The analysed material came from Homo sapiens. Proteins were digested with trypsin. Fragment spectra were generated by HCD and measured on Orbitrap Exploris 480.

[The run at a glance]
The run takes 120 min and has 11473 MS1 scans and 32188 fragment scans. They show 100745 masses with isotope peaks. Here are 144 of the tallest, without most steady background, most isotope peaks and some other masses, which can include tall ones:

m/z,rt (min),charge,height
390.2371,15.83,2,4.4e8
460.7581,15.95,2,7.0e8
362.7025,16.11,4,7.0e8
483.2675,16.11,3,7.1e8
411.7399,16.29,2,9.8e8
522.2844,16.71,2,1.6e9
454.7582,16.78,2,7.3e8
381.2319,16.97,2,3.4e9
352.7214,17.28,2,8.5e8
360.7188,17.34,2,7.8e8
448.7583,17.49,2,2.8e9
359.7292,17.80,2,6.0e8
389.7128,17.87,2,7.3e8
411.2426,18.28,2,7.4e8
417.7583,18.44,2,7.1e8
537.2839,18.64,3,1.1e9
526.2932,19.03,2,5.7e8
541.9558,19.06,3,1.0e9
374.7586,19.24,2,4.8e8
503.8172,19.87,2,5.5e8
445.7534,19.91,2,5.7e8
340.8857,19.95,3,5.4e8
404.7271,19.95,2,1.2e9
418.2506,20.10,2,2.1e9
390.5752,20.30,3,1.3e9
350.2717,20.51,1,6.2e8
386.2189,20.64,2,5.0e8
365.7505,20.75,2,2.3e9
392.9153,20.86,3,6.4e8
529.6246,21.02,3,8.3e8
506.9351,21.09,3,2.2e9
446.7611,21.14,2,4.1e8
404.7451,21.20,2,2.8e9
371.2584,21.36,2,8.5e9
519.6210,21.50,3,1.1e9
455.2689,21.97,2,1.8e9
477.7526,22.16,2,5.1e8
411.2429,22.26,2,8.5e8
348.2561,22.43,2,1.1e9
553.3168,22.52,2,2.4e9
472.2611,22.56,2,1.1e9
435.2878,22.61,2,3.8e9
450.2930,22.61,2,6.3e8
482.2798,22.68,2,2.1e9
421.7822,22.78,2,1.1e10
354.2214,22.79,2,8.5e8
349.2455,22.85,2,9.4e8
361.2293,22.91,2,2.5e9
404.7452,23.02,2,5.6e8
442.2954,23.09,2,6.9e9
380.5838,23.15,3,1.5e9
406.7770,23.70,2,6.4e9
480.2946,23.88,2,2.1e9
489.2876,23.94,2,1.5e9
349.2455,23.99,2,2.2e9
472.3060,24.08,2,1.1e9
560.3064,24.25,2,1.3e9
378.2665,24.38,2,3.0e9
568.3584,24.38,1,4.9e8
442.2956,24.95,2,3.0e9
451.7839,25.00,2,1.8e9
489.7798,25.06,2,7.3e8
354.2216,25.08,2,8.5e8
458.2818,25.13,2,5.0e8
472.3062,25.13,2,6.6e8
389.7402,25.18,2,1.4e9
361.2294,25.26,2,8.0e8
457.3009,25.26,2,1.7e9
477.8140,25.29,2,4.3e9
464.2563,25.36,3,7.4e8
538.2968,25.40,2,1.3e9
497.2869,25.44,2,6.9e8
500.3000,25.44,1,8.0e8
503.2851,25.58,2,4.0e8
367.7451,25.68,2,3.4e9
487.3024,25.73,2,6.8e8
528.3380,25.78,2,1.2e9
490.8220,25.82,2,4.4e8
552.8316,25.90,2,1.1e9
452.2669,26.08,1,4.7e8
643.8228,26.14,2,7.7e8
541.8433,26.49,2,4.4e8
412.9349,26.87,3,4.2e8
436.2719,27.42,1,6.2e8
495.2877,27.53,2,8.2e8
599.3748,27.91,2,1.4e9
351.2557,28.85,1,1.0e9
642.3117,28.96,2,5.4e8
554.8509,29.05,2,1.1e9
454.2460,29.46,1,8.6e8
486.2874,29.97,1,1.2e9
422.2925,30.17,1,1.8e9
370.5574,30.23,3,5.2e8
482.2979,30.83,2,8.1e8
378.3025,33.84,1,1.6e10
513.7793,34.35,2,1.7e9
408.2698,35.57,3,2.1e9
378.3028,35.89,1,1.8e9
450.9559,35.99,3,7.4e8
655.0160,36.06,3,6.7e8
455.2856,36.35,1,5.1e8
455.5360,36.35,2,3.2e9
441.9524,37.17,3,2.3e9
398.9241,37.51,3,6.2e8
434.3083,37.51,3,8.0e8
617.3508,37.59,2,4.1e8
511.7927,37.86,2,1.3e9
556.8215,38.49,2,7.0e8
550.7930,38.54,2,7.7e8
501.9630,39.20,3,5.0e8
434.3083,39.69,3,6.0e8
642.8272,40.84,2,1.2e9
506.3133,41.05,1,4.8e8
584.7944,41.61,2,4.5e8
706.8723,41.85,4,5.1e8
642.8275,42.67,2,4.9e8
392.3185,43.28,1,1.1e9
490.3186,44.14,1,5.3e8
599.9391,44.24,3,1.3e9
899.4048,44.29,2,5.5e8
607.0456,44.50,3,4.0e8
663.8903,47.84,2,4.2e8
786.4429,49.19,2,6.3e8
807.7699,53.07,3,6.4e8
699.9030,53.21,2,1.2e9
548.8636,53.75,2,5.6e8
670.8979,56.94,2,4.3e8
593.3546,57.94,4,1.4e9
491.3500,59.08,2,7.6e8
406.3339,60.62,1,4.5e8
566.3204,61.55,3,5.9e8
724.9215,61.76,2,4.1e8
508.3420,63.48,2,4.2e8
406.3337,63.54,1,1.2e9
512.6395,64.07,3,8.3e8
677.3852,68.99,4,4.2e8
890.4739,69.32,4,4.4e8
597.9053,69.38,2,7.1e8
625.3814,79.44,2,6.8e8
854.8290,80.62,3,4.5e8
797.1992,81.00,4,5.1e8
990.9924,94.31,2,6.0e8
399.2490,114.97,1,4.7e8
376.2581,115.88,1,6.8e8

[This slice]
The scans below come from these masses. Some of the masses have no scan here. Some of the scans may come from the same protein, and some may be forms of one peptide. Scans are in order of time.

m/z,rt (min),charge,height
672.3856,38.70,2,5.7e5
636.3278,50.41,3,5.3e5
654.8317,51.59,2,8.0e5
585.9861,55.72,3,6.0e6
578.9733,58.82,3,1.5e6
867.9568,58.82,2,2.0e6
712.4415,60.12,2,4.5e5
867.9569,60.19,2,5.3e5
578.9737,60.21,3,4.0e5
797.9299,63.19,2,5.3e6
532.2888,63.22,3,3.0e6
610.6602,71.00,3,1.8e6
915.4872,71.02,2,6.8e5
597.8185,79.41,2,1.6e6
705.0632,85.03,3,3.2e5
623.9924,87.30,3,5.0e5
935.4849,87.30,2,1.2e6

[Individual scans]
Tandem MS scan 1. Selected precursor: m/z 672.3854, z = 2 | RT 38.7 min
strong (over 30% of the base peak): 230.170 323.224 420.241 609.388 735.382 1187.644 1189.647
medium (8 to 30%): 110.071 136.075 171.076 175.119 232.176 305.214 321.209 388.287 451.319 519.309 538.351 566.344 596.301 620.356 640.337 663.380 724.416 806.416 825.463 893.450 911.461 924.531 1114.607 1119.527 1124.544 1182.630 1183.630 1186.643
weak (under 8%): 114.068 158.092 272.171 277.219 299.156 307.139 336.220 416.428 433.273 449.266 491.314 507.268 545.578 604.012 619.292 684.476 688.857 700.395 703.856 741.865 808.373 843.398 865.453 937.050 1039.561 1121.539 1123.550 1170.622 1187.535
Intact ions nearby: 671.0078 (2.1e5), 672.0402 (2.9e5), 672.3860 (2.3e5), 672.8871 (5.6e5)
Identified fragments: 451.319 y1 +K[+304.2071] | 538.351 y2 +S | 609.388 y3 +A | 724.416 y4 +D | 825.463 y5 +T | 924.531 y6 +V | 420.241 b1 +[+304.2071]-D | 519.309 b2 +V | 620.356 b3 +T | 735.382 b4 +D | 806.416 b5 +A | 893.450 b6 +S | 491.314 a2 | 865.453 a6 | 663.380 prec-H2O 2+ | 305.214 tag ion
Peptide call: [+304.2071]-DVTDASK[+304.2071]
Confidence in the match: 0.99
Protein: Filamin-A (FLNA, P21333) (or a close relative)

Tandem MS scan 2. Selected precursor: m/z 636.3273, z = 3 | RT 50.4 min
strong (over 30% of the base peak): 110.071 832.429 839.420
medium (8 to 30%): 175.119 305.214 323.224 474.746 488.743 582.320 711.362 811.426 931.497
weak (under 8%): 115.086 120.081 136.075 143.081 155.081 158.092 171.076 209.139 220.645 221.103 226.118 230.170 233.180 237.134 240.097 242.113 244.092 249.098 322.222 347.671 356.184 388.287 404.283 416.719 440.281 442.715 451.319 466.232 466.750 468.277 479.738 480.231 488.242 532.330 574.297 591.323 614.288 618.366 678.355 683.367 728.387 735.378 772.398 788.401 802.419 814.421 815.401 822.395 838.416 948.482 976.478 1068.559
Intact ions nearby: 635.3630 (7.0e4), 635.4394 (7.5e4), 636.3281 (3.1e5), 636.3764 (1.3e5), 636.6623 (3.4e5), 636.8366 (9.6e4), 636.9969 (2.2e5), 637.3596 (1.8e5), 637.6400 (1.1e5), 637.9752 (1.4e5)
Identified fragments: 175.119 y1 +R | 591.323 y5 | 678.355 y6 +S | 735.378 y7 +G | 832.429 y8 +P | 416.719 y8 2+ | 931.497 y9 +V | 1068.559 y10 +H | 468.277 b1 +[+304.2071]-Y | 582.320 b2 +N | 711.362 b3 +E | 839.420 b4 +Q | 976.478 b5 +H | 488.743 b5 2+ | 158.092 y1-NH3 | 574.297 y5-NH3 | 814.421 y8-H2O | 815.401 y8-NH3 | 822.395 b4-NH3 | 479.738 b5-H2O 2+ | 480.231 b5-NH3 2+ | 440.281 a1 | 683.367 a3 | 811.426 a4 | 948.482 a5 | 155.081 internal PG | 209.139 internal HV-CO | 237.134 internal HV | 242.113 internal PGS | 244.092 internal NE | 110.071 imm(H) | 120.081 imm(F) | 136.075 imm(Y) | 305.214 tag ion
Peptide call: [+304.2071]-YNEQHVPGSPFTAR
Confidence in the match: 0.99
Protein: Filamin-A (FLNA, P21333)

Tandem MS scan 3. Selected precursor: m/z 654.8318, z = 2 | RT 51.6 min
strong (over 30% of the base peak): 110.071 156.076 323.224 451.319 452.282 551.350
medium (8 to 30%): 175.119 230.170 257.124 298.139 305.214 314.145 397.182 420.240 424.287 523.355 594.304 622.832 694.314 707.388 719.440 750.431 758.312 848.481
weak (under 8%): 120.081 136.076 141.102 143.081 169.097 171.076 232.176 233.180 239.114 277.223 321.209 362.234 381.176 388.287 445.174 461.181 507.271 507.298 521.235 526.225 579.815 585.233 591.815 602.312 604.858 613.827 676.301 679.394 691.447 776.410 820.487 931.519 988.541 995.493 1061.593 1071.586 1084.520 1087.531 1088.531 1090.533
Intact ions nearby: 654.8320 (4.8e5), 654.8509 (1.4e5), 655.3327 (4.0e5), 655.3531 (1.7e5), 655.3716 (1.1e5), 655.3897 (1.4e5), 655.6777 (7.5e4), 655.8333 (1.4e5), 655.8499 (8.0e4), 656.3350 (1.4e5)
Identified fragments: 156.076 y1 +H | 257.124 y2 +T | 314.145 y3 +G | 461.181 y4 +M[+15.9949] | 758.312 y7 +PAE | 452.282 b1 +[+304.2071]-F | 551.350 b2 +V | 719.440 b4 +PA | 848.481 b5 +E | 239.114 y2-H2O | 397.182 y4-CH4SO | 526.225 y5-CH4SO | 694.314 y7-CH4SO | 931.519 b6-CH4SO | 988.541 b7-CH4SO | 424.287 a1 | 523.355 a2 | 691.447 a4 | 820.487 a5 | 622.832 prec-CH4SO 2+ | 141.102 internal PA-CO | 169.097 internal PA | 298.139 internal PAE | 445.174 internal PAEM[+15.9949] | 110.071 imm(H) | 120.081 imm(F) | 305.214 tag ion
Peptide call: [+304.2071]-FVPAEM[+15.9949]GTH
Confidence in the match: 0.99
Protein: Filamin-A (FLNA, P21333)

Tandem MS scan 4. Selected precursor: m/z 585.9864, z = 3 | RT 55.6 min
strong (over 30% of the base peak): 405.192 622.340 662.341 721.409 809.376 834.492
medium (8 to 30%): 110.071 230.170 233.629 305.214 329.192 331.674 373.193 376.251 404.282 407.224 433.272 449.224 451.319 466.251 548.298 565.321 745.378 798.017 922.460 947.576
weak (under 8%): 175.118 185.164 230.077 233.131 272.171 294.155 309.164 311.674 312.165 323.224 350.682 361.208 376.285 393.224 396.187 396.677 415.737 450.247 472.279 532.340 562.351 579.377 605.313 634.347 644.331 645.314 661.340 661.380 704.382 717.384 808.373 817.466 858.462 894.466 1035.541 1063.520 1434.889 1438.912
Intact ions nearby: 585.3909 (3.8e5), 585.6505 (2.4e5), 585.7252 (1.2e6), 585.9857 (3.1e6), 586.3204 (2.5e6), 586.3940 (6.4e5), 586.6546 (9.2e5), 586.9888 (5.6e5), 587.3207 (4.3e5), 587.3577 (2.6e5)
Identified fragments: 175.118 y1 +R | 272.171 y2 +P | 329.192 y3 +G | 466.251 y4 +H | 233.629 y4 2+ | 565.321 y5 +V | 622.340 y6 +G | 311.674 y6 2+ | 721.409 y7 +V | 361.208 y7 2+ | 834.492 y8 +L | 947.576 y9 +L | 376.251 b1 +[+304.2071]-A | 433.272 b2 +G | 548.298 b3 +N[+0.9840] | 662.341 b4 +N | 809.376 b5 +M[+15.9949] | 922.460 b6 +L | 1035.541 b7 +L | 312.165 y3-NH3 | 449.224 y4-NH3 | 605.313 y6-NH3 | 704.382 y7-NH3 | 817.466 y8-NH3 | 644.331 b4-H2O | 645.314 b4-NH3 | 745.378 b5-CH4SO | 858.462 b6-CH4SO | 634.347 a4 | 894.466 a6 | 230.077 internal N[+0.9840]N | 294.155 internal GVH | 393.224 internal VGVH | 110.071 imm(H) | 305.214 tag ion
Peptide call: [+304.2071]-AGN[+0.9840]NM[+15.9949]LLVGVHGPR
Confidence in the match: 0.99
Protein: Filamin-A (FLNA, P21333)

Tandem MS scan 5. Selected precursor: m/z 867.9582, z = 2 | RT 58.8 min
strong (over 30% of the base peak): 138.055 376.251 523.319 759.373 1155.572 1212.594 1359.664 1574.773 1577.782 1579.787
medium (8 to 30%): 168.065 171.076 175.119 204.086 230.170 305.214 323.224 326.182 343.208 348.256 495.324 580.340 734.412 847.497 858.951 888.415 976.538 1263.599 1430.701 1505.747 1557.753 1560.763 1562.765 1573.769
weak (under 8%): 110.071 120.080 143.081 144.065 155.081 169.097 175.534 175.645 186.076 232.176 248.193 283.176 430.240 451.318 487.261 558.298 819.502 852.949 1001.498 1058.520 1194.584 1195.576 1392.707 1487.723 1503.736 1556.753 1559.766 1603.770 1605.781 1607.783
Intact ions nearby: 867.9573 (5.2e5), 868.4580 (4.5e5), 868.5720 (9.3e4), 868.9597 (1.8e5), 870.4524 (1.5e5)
Identified fragments: 175.119 y1 +R | 343.208 y3 +PA | 430.240 y4 +S | 487.261 y5 +G | 558.298 y6 +A | 759.373 y9 +GGS | 888.415 y10 +Q[+0.9840] | 1001.498 y11 +L | 1058.520 y12 +G | 1155.572 y13 +P | 1212.594 y14 +G | 1359.664 y15 +F | 376.251 b1 +[+304.2071]-A | 523.319 b2 +F | 580.340 b3 +G | 734.412 b5 +PG | 847.497 b6 +L | 976.538 b7 +Q[+0.9840] | 1392.707 b13 | 326.182 y3-NH3 | 1194.584 y14-H2O | 1195.576 y14-NH3 | 348.256 a1 | 495.324 a2 | 819.502 a6 | 858.951 prec-H2O 2+ | 155.081 internal GP | 169.097 internal PA | 120.080 imm(F) | 305.214 tag ion
Peptide call: [+304.2071]-AFGPGLQ[+0.9840]GGSAGSPAR
Confidence in the match: 0.99
Protein: Filamin-A (FLNA, P21333)

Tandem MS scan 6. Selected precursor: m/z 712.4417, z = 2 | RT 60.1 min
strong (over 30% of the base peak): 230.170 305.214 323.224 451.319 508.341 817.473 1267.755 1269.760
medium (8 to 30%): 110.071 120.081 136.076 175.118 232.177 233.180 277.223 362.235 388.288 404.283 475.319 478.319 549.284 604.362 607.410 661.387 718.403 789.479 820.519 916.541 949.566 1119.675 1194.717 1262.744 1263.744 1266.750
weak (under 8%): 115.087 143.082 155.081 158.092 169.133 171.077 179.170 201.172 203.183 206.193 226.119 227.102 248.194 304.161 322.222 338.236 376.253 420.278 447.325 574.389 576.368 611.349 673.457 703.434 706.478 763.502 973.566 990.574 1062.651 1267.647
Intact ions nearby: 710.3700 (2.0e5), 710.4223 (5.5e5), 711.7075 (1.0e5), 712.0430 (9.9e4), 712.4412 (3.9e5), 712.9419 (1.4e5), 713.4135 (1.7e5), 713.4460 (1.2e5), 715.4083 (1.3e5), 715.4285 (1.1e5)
Identified fragments: 451.319 y1 +K[+304.2071] | 508.341 y2 +G | 607.410 y3 +V | 706.478 y4 +V | 763.502 y5 +G | 820.519 y6 +G | 949.566 y7 +E | 1062.651 y8 +L | 362.235 b1 +[+304.2071]-G | 475.319 b2 +L | 604.362 b3 +E | 661.387 b4 +G | 718.403 b5 +G | 817.473 b6 +V | 916.541 b7 +V | 973.566 b8 +G | 447.325 a2 | 576.368 a3 | 789.479 a6 | 703.434 prec-H2O 2+ | 305.214 tag ion
Peptide call: [+304.2071]-GLEGGVVGK[+304.2071]
Confidence in the match: 0.99
Protein: Filamin-A (FLNA, P21333)

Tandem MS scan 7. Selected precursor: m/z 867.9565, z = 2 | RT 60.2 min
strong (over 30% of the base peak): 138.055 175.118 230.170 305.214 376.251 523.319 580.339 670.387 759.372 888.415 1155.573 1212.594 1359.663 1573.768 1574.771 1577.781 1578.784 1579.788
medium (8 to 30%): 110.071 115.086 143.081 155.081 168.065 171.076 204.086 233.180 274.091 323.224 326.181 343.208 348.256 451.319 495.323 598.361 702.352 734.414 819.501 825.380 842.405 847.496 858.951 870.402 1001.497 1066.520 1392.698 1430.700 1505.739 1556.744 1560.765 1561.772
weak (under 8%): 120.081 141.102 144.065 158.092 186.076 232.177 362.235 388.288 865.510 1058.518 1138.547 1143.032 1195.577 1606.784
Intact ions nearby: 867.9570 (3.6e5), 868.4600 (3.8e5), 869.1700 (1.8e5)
Same precursor as scan 5. The peaks in common include that scan's y3, y9, y10, y11, y12, y13, y14 and y15.
Identified fragments: 175.118 y1 +R | 343.208 y3 +PA | 702.352 y8 | 759.372 y9 +G | 888.415 y10 +Q[+0.9840] | 1001.497 y11 +L | 1058.518 y12 +G | 1155.573 y13 +P | 1212.594 y14 +G | 1359.663 y15 +F | 376.251 b1 +[+304.2071]-A | 523.319 b2 +F | 580.339 b3 +G | 734.414 b5 +PG | 847.496 b6 +L | 1392.698 b13 | 158.092 y1-NH3 | 326.181 y3-NH3 | 870.402 y10-H2O | 1138.547 y13-NH3 | 1195.577 y14-NH3 | 348.256 a1 | 495.323 a2 | 819.501 a6 | 858.951 prec-H2O 2+ | 155.081 internal GP | 120.081 imm(F) | 305.214 tag ion
Peptide call: [+304.2071]-AFGPGLQ[+0.9840]GGSAGSPAR
Confidence in the match: 0.99
Protein: Filamin-A (FLNA, P21333)

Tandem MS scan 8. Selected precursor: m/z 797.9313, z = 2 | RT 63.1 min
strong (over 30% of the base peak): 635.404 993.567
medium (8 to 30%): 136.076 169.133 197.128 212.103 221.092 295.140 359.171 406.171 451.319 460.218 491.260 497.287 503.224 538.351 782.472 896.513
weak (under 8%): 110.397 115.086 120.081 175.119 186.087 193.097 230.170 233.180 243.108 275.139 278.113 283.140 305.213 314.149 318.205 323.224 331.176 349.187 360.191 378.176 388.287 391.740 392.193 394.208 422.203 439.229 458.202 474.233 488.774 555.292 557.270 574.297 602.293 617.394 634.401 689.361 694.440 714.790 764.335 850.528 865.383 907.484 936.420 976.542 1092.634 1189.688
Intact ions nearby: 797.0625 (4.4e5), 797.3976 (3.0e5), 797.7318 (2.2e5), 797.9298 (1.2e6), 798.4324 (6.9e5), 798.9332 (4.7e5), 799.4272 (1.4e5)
Identified fragments: 451.319 y1 +K[+304.2071] | 538.351 y2 +S | 635.404 y3 +P | 782.472 y4 +F | 896.513 y5 +N | 993.567 y6 +P | 497.287 y6 2+ | 1092.634 y7 +V | 1189.688 y8 +P | 221.092 b2 +YG | 278.113 b3 +G | 406.171 b4 +Q | 503.224 b5 +P | 602.293 b6 +V | 617.394 y3-H2O | 976.542 y6-NH3 | 488.774 y6-NH3 2+ | 193.097 a2 | 378.176 a4 | 574.297 a6 | 169.133 internal PV-CO | 186.087 internal GQ | 197.128 internal PV | 212.103 internal PN | 243.108 internal GGQ | 283.140 internal GQP | 359.171 internal PNF | 555.292 internal PVPNF | 120.081 imm(F) | 136.076 imm(Y) | 305.213 tag ion
Peptide call: YGGQPVPNFPSK[+304.2071]
Confidence in the match: 0.99
Protein: Filamin-A (FLNA, P21333)

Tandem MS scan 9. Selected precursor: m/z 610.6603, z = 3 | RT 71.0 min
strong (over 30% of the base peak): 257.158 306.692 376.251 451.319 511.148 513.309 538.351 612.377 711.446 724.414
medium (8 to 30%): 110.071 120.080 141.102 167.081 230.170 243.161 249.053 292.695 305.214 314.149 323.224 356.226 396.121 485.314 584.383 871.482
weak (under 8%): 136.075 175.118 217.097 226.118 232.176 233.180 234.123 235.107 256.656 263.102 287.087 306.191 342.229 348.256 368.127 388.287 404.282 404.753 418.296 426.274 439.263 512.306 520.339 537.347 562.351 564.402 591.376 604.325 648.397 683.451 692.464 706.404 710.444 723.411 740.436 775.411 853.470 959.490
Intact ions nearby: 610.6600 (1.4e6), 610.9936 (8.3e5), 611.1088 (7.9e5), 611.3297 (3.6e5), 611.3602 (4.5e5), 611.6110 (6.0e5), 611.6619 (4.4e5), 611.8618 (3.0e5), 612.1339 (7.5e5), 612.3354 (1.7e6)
Identified fragments: 451.319 y1 +K[+304.2071] | 538.351 y2 +S | 724.414 y4 +DA | 871.482 y5 +F | 376.251 b1 +[+304.2071]-A | 513.309 b2 +H | 257.158 b2 2+ | 612.377 b3 +V | 306.692 b3 2+ | 711.446 b4 +V | 356.226 b4 2+ | 404.753 b5 2+ +P | 959.490 b6 +C[+47.9847] | 520.339 y2-H2O | 591.376 y3-H2O | 706.404 y4-H2O | 853.470 y5-H2O | 348.256 a1 | 485.314 a2 | 584.383 a3 | 683.451 a4 | 235.107 internal FD-CO | 249.053 internal PC[+47.9847] | 263.102 internal FD | 396.121 internal PC[+47.9847]F | 511.148 internal PC[+47.9847]FD | 110.071 imm(H) | 120.080 imm(F) | 305.214 tag ion
Peptide call: [+304.2071]-AHVVPC[+47.9847]FDASK[+304.2071]
Confidence in the match: 0.90
Protein: Filamin-A (FLNA, P21333)

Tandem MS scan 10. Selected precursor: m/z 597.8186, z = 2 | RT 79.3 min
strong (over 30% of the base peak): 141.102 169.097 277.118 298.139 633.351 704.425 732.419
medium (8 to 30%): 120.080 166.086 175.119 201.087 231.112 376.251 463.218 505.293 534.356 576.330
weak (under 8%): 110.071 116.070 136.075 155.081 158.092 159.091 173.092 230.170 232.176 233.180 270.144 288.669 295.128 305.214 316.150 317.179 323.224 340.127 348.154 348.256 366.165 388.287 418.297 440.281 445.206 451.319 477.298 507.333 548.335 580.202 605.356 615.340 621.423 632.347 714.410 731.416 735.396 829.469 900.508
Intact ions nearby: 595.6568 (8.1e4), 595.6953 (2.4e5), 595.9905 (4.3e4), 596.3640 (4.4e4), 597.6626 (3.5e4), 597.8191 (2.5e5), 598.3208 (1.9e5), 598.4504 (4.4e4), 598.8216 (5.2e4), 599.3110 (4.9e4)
Identified fragments: 166.086 y1 +F | 295.128 y2 +E | 366.165 y3 +A | 463.218 y4 +P | 376.251 b1 +[+304.2071]-A | 505.293 b2 +E | 576.330 b3 +A | 633.351 b4 +G | 732.419 b5 +V | 829.469 b6 +P | 900.508 b7 +A | 277.118 y2-H2O | 348.154 y3-H2O | 445.206 y4-H2O | 615.340 b4-H2O | 714.410 b5-H2O | 348.256 a1 | 477.298 a2 | 548.335 a3 | 605.356 a4 | 704.425 a5 | 141.102 internal PA-CO | 169.097 internal PA | 173.092 internal EA-CO | 201.087 internal EA | 298.139 internal PAE | 120.080 imm(F) | 305.214 tag ion
Peptide call: [+304.2071]-AEAGVPAEF
Confidence in the match: 0.99
Protein: Filamin-A (FLNA, P21333)

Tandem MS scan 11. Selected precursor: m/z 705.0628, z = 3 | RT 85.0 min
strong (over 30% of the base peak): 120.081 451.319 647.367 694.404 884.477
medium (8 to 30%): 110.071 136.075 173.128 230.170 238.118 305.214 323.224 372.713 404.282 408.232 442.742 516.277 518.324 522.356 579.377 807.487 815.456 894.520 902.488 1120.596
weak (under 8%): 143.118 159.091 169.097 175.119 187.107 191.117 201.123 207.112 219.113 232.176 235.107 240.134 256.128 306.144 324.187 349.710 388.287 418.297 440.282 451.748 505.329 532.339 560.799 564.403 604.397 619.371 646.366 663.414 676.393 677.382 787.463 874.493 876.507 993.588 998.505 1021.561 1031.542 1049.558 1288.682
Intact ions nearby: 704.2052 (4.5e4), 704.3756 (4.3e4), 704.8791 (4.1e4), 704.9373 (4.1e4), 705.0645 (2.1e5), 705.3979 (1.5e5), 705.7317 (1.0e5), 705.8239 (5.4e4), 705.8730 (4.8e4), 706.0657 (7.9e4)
Identified fragments: 451.319 y1 +K[+304.2071] | 522.356 y2 +A | 579.377 y3 +G | 694.404 y4 +N[+0.9840] | 807.487 y5 +L | 894.520 y6 +S | 993.588 y7 +V | 404.282 b1 +[+304.2071]-V | 518.324 b2 +N | 647.367 b3 +Q[+0.9840] | 815.456 b5 +PA | 902.488 b6 +S | 1049.558 b7 +F | 1120.596 b8 +A | 505.329 y2-NH3 | 676.393 y4-H2O | 677.382 y4-NH3 | 876.507 y6-H2O | 884.477 b6-H2O | 1031.542 b7-H2O | 1288.682 b10-H2O | 619.371 a3 | 787.463 a5 | 874.493 a6 | 1021.561 a7 | 169.097 internal PA | 173.128 internal SL-CO | 187.107 internal VS | 191.117 internal FA-CO | 201.123 internal SL | 207.112 internal SF-CO | 219.113 internal FA | 235.107 internal SF | 238.118 internal PAS-H2O | 256.128 internal PAS | 306.144 internal ASF | 120.081 imm(F) | 305.214 tag ion
Peptide call: [+304.2071]-VNQ[+0.9840]PASFAVSLN[+0.9840]GAK[+304.2071]
Confidence in the match: 0.95
Next best: [+304.2071]-VN[+0.9840]QPASFAVSLN[+0.9840]GAK[+304.2071] 0.05
Protein: Filamin-A (FLNA, P21333)

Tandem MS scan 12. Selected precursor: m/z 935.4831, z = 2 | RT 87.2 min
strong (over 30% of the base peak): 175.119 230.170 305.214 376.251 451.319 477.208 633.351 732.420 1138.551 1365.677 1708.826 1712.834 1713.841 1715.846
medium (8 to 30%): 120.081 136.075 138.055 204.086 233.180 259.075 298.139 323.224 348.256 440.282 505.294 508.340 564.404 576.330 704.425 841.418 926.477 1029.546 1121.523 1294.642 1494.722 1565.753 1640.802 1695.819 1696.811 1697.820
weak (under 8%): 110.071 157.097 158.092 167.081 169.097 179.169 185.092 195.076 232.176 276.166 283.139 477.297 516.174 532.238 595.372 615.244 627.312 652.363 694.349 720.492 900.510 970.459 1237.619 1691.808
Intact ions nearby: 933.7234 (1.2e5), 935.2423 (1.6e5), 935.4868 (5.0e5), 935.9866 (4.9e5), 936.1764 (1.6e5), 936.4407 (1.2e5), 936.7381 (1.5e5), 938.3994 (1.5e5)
Against scan 10, this peptide measures about 675.33 Da heavier. The peaks in common include scan 10's b1, b2, b3, b4, b5 and b7. Moved by the same mass: that scan's y1 to 841.418 (y6 here), y2 to 970.459 (y7 here), y4 to 1138.551 (y9 here).
Identified fragments: 175.119 y1 +R | 276.166 y2 +T | 694.349 y5 +SIW[+31.9898] | 841.418 y6 +F | 970.459 y7 +E | 1138.551 y9 +PA | 1237.619 y10 +V | 1294.642 y11 +G | 1365.677 y12 +A | 1494.722 y13 +E | 376.251 b1 +[+304.2071]-A | 505.294 b2 +E | 576.330 b3 +A | 633.351 b4 +G | 732.420 b5 +V | 900.510 b7 +PA | 1029.546 b8 +E | 158.092 y1-NH3 | 477.208 y3-NH3 | 1121.523 y9-NH3 | 348.256 a1 | 477.297 a2 | 704.425 a5 | 926.477 prec-H2O 2+ | 157.097 internal GV | 169.097 internal PA | 298.139 internal PAE | 532.238 internal PAEFS | 120.081 imm(F) | 305.214 tag ion
Peptide call: [+304.2071]-AEAGVPAEFSIW[+31.9898]TR
Confidence in the match: 0.90
Protein: Filamin-A (FLNA, P21333)

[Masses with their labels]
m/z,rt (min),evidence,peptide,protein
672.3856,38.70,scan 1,[+304.2071]-DVTDASK[+304.2071],FLNA (or a close relative)
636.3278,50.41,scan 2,[+304.2071]-YNEQHVPGSPFTAR,FLNA
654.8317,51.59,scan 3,[+304.2071]-FVPAEM[+15.9949]GTH,FLNA
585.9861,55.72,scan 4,[+304.2071]-AGN[+0.9840]NM[+15.9949]LLVGVHGPR,FLNA
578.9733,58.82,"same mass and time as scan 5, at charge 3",[+304.2071]-AFGPGLQ[+0.9840]GGSAGSPAR,FLNA
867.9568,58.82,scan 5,[+304.2071]-AFGPGLQ[+0.9840]GGSAGSPAR,FLNA
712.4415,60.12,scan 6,[+304.2071]-GLEGGVVGK[+304.2071],FLNA
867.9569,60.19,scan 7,[+304.2071]-AFGPGLQ[+0.9840]GGSAGSPAR,FLNA
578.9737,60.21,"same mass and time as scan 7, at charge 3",[+304.2071]-AFGPGLQ[+0.9840]GGSAGSPAR,FLNA
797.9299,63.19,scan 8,YGGQPVPNFPSK[+304.2071],FLNA
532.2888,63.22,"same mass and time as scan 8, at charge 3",YGGQPVPNFPSK[+304.2071],FLNA
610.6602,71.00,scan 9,[+304.2071]-AHVVPC[+47.9847]FDASK[+304.2071],FLNA
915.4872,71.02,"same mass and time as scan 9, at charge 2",[+304.2071]-AHVVPC[+47.9847]FDASK[+304.2071],FLNA
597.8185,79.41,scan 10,[+304.2071]-AEAGVPAEF,FLNA
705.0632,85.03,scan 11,[+304.2071]-VNQ[+0.9840]PASFAVSLN[+0.9840]GAK[+304.2071] (site uncertain),FLNA
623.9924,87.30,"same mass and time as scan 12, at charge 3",[+304.2071]-AEAGVPAEFSIW[+31.9898]TR,FLNA
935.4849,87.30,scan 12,[+304.2071]-AEAGVPAEFSIW[+31.9898]TR,FLNA

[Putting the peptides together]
- Scans 1, 2, 3, 4, 5, 6, 7, 8, 9, 10, 11 and 12: 11 peptides of Filamin-A (FLNA, P21333). These scans cover residues 585-593, 1072-1087, 1152-1162, 1235-1246, 1444-1450, 1938-1951, 2202-2210, 2251-2264, 2347-2361 and 2585-2598 of its 2647 residues. 1 of the peptides could also come from a close relative.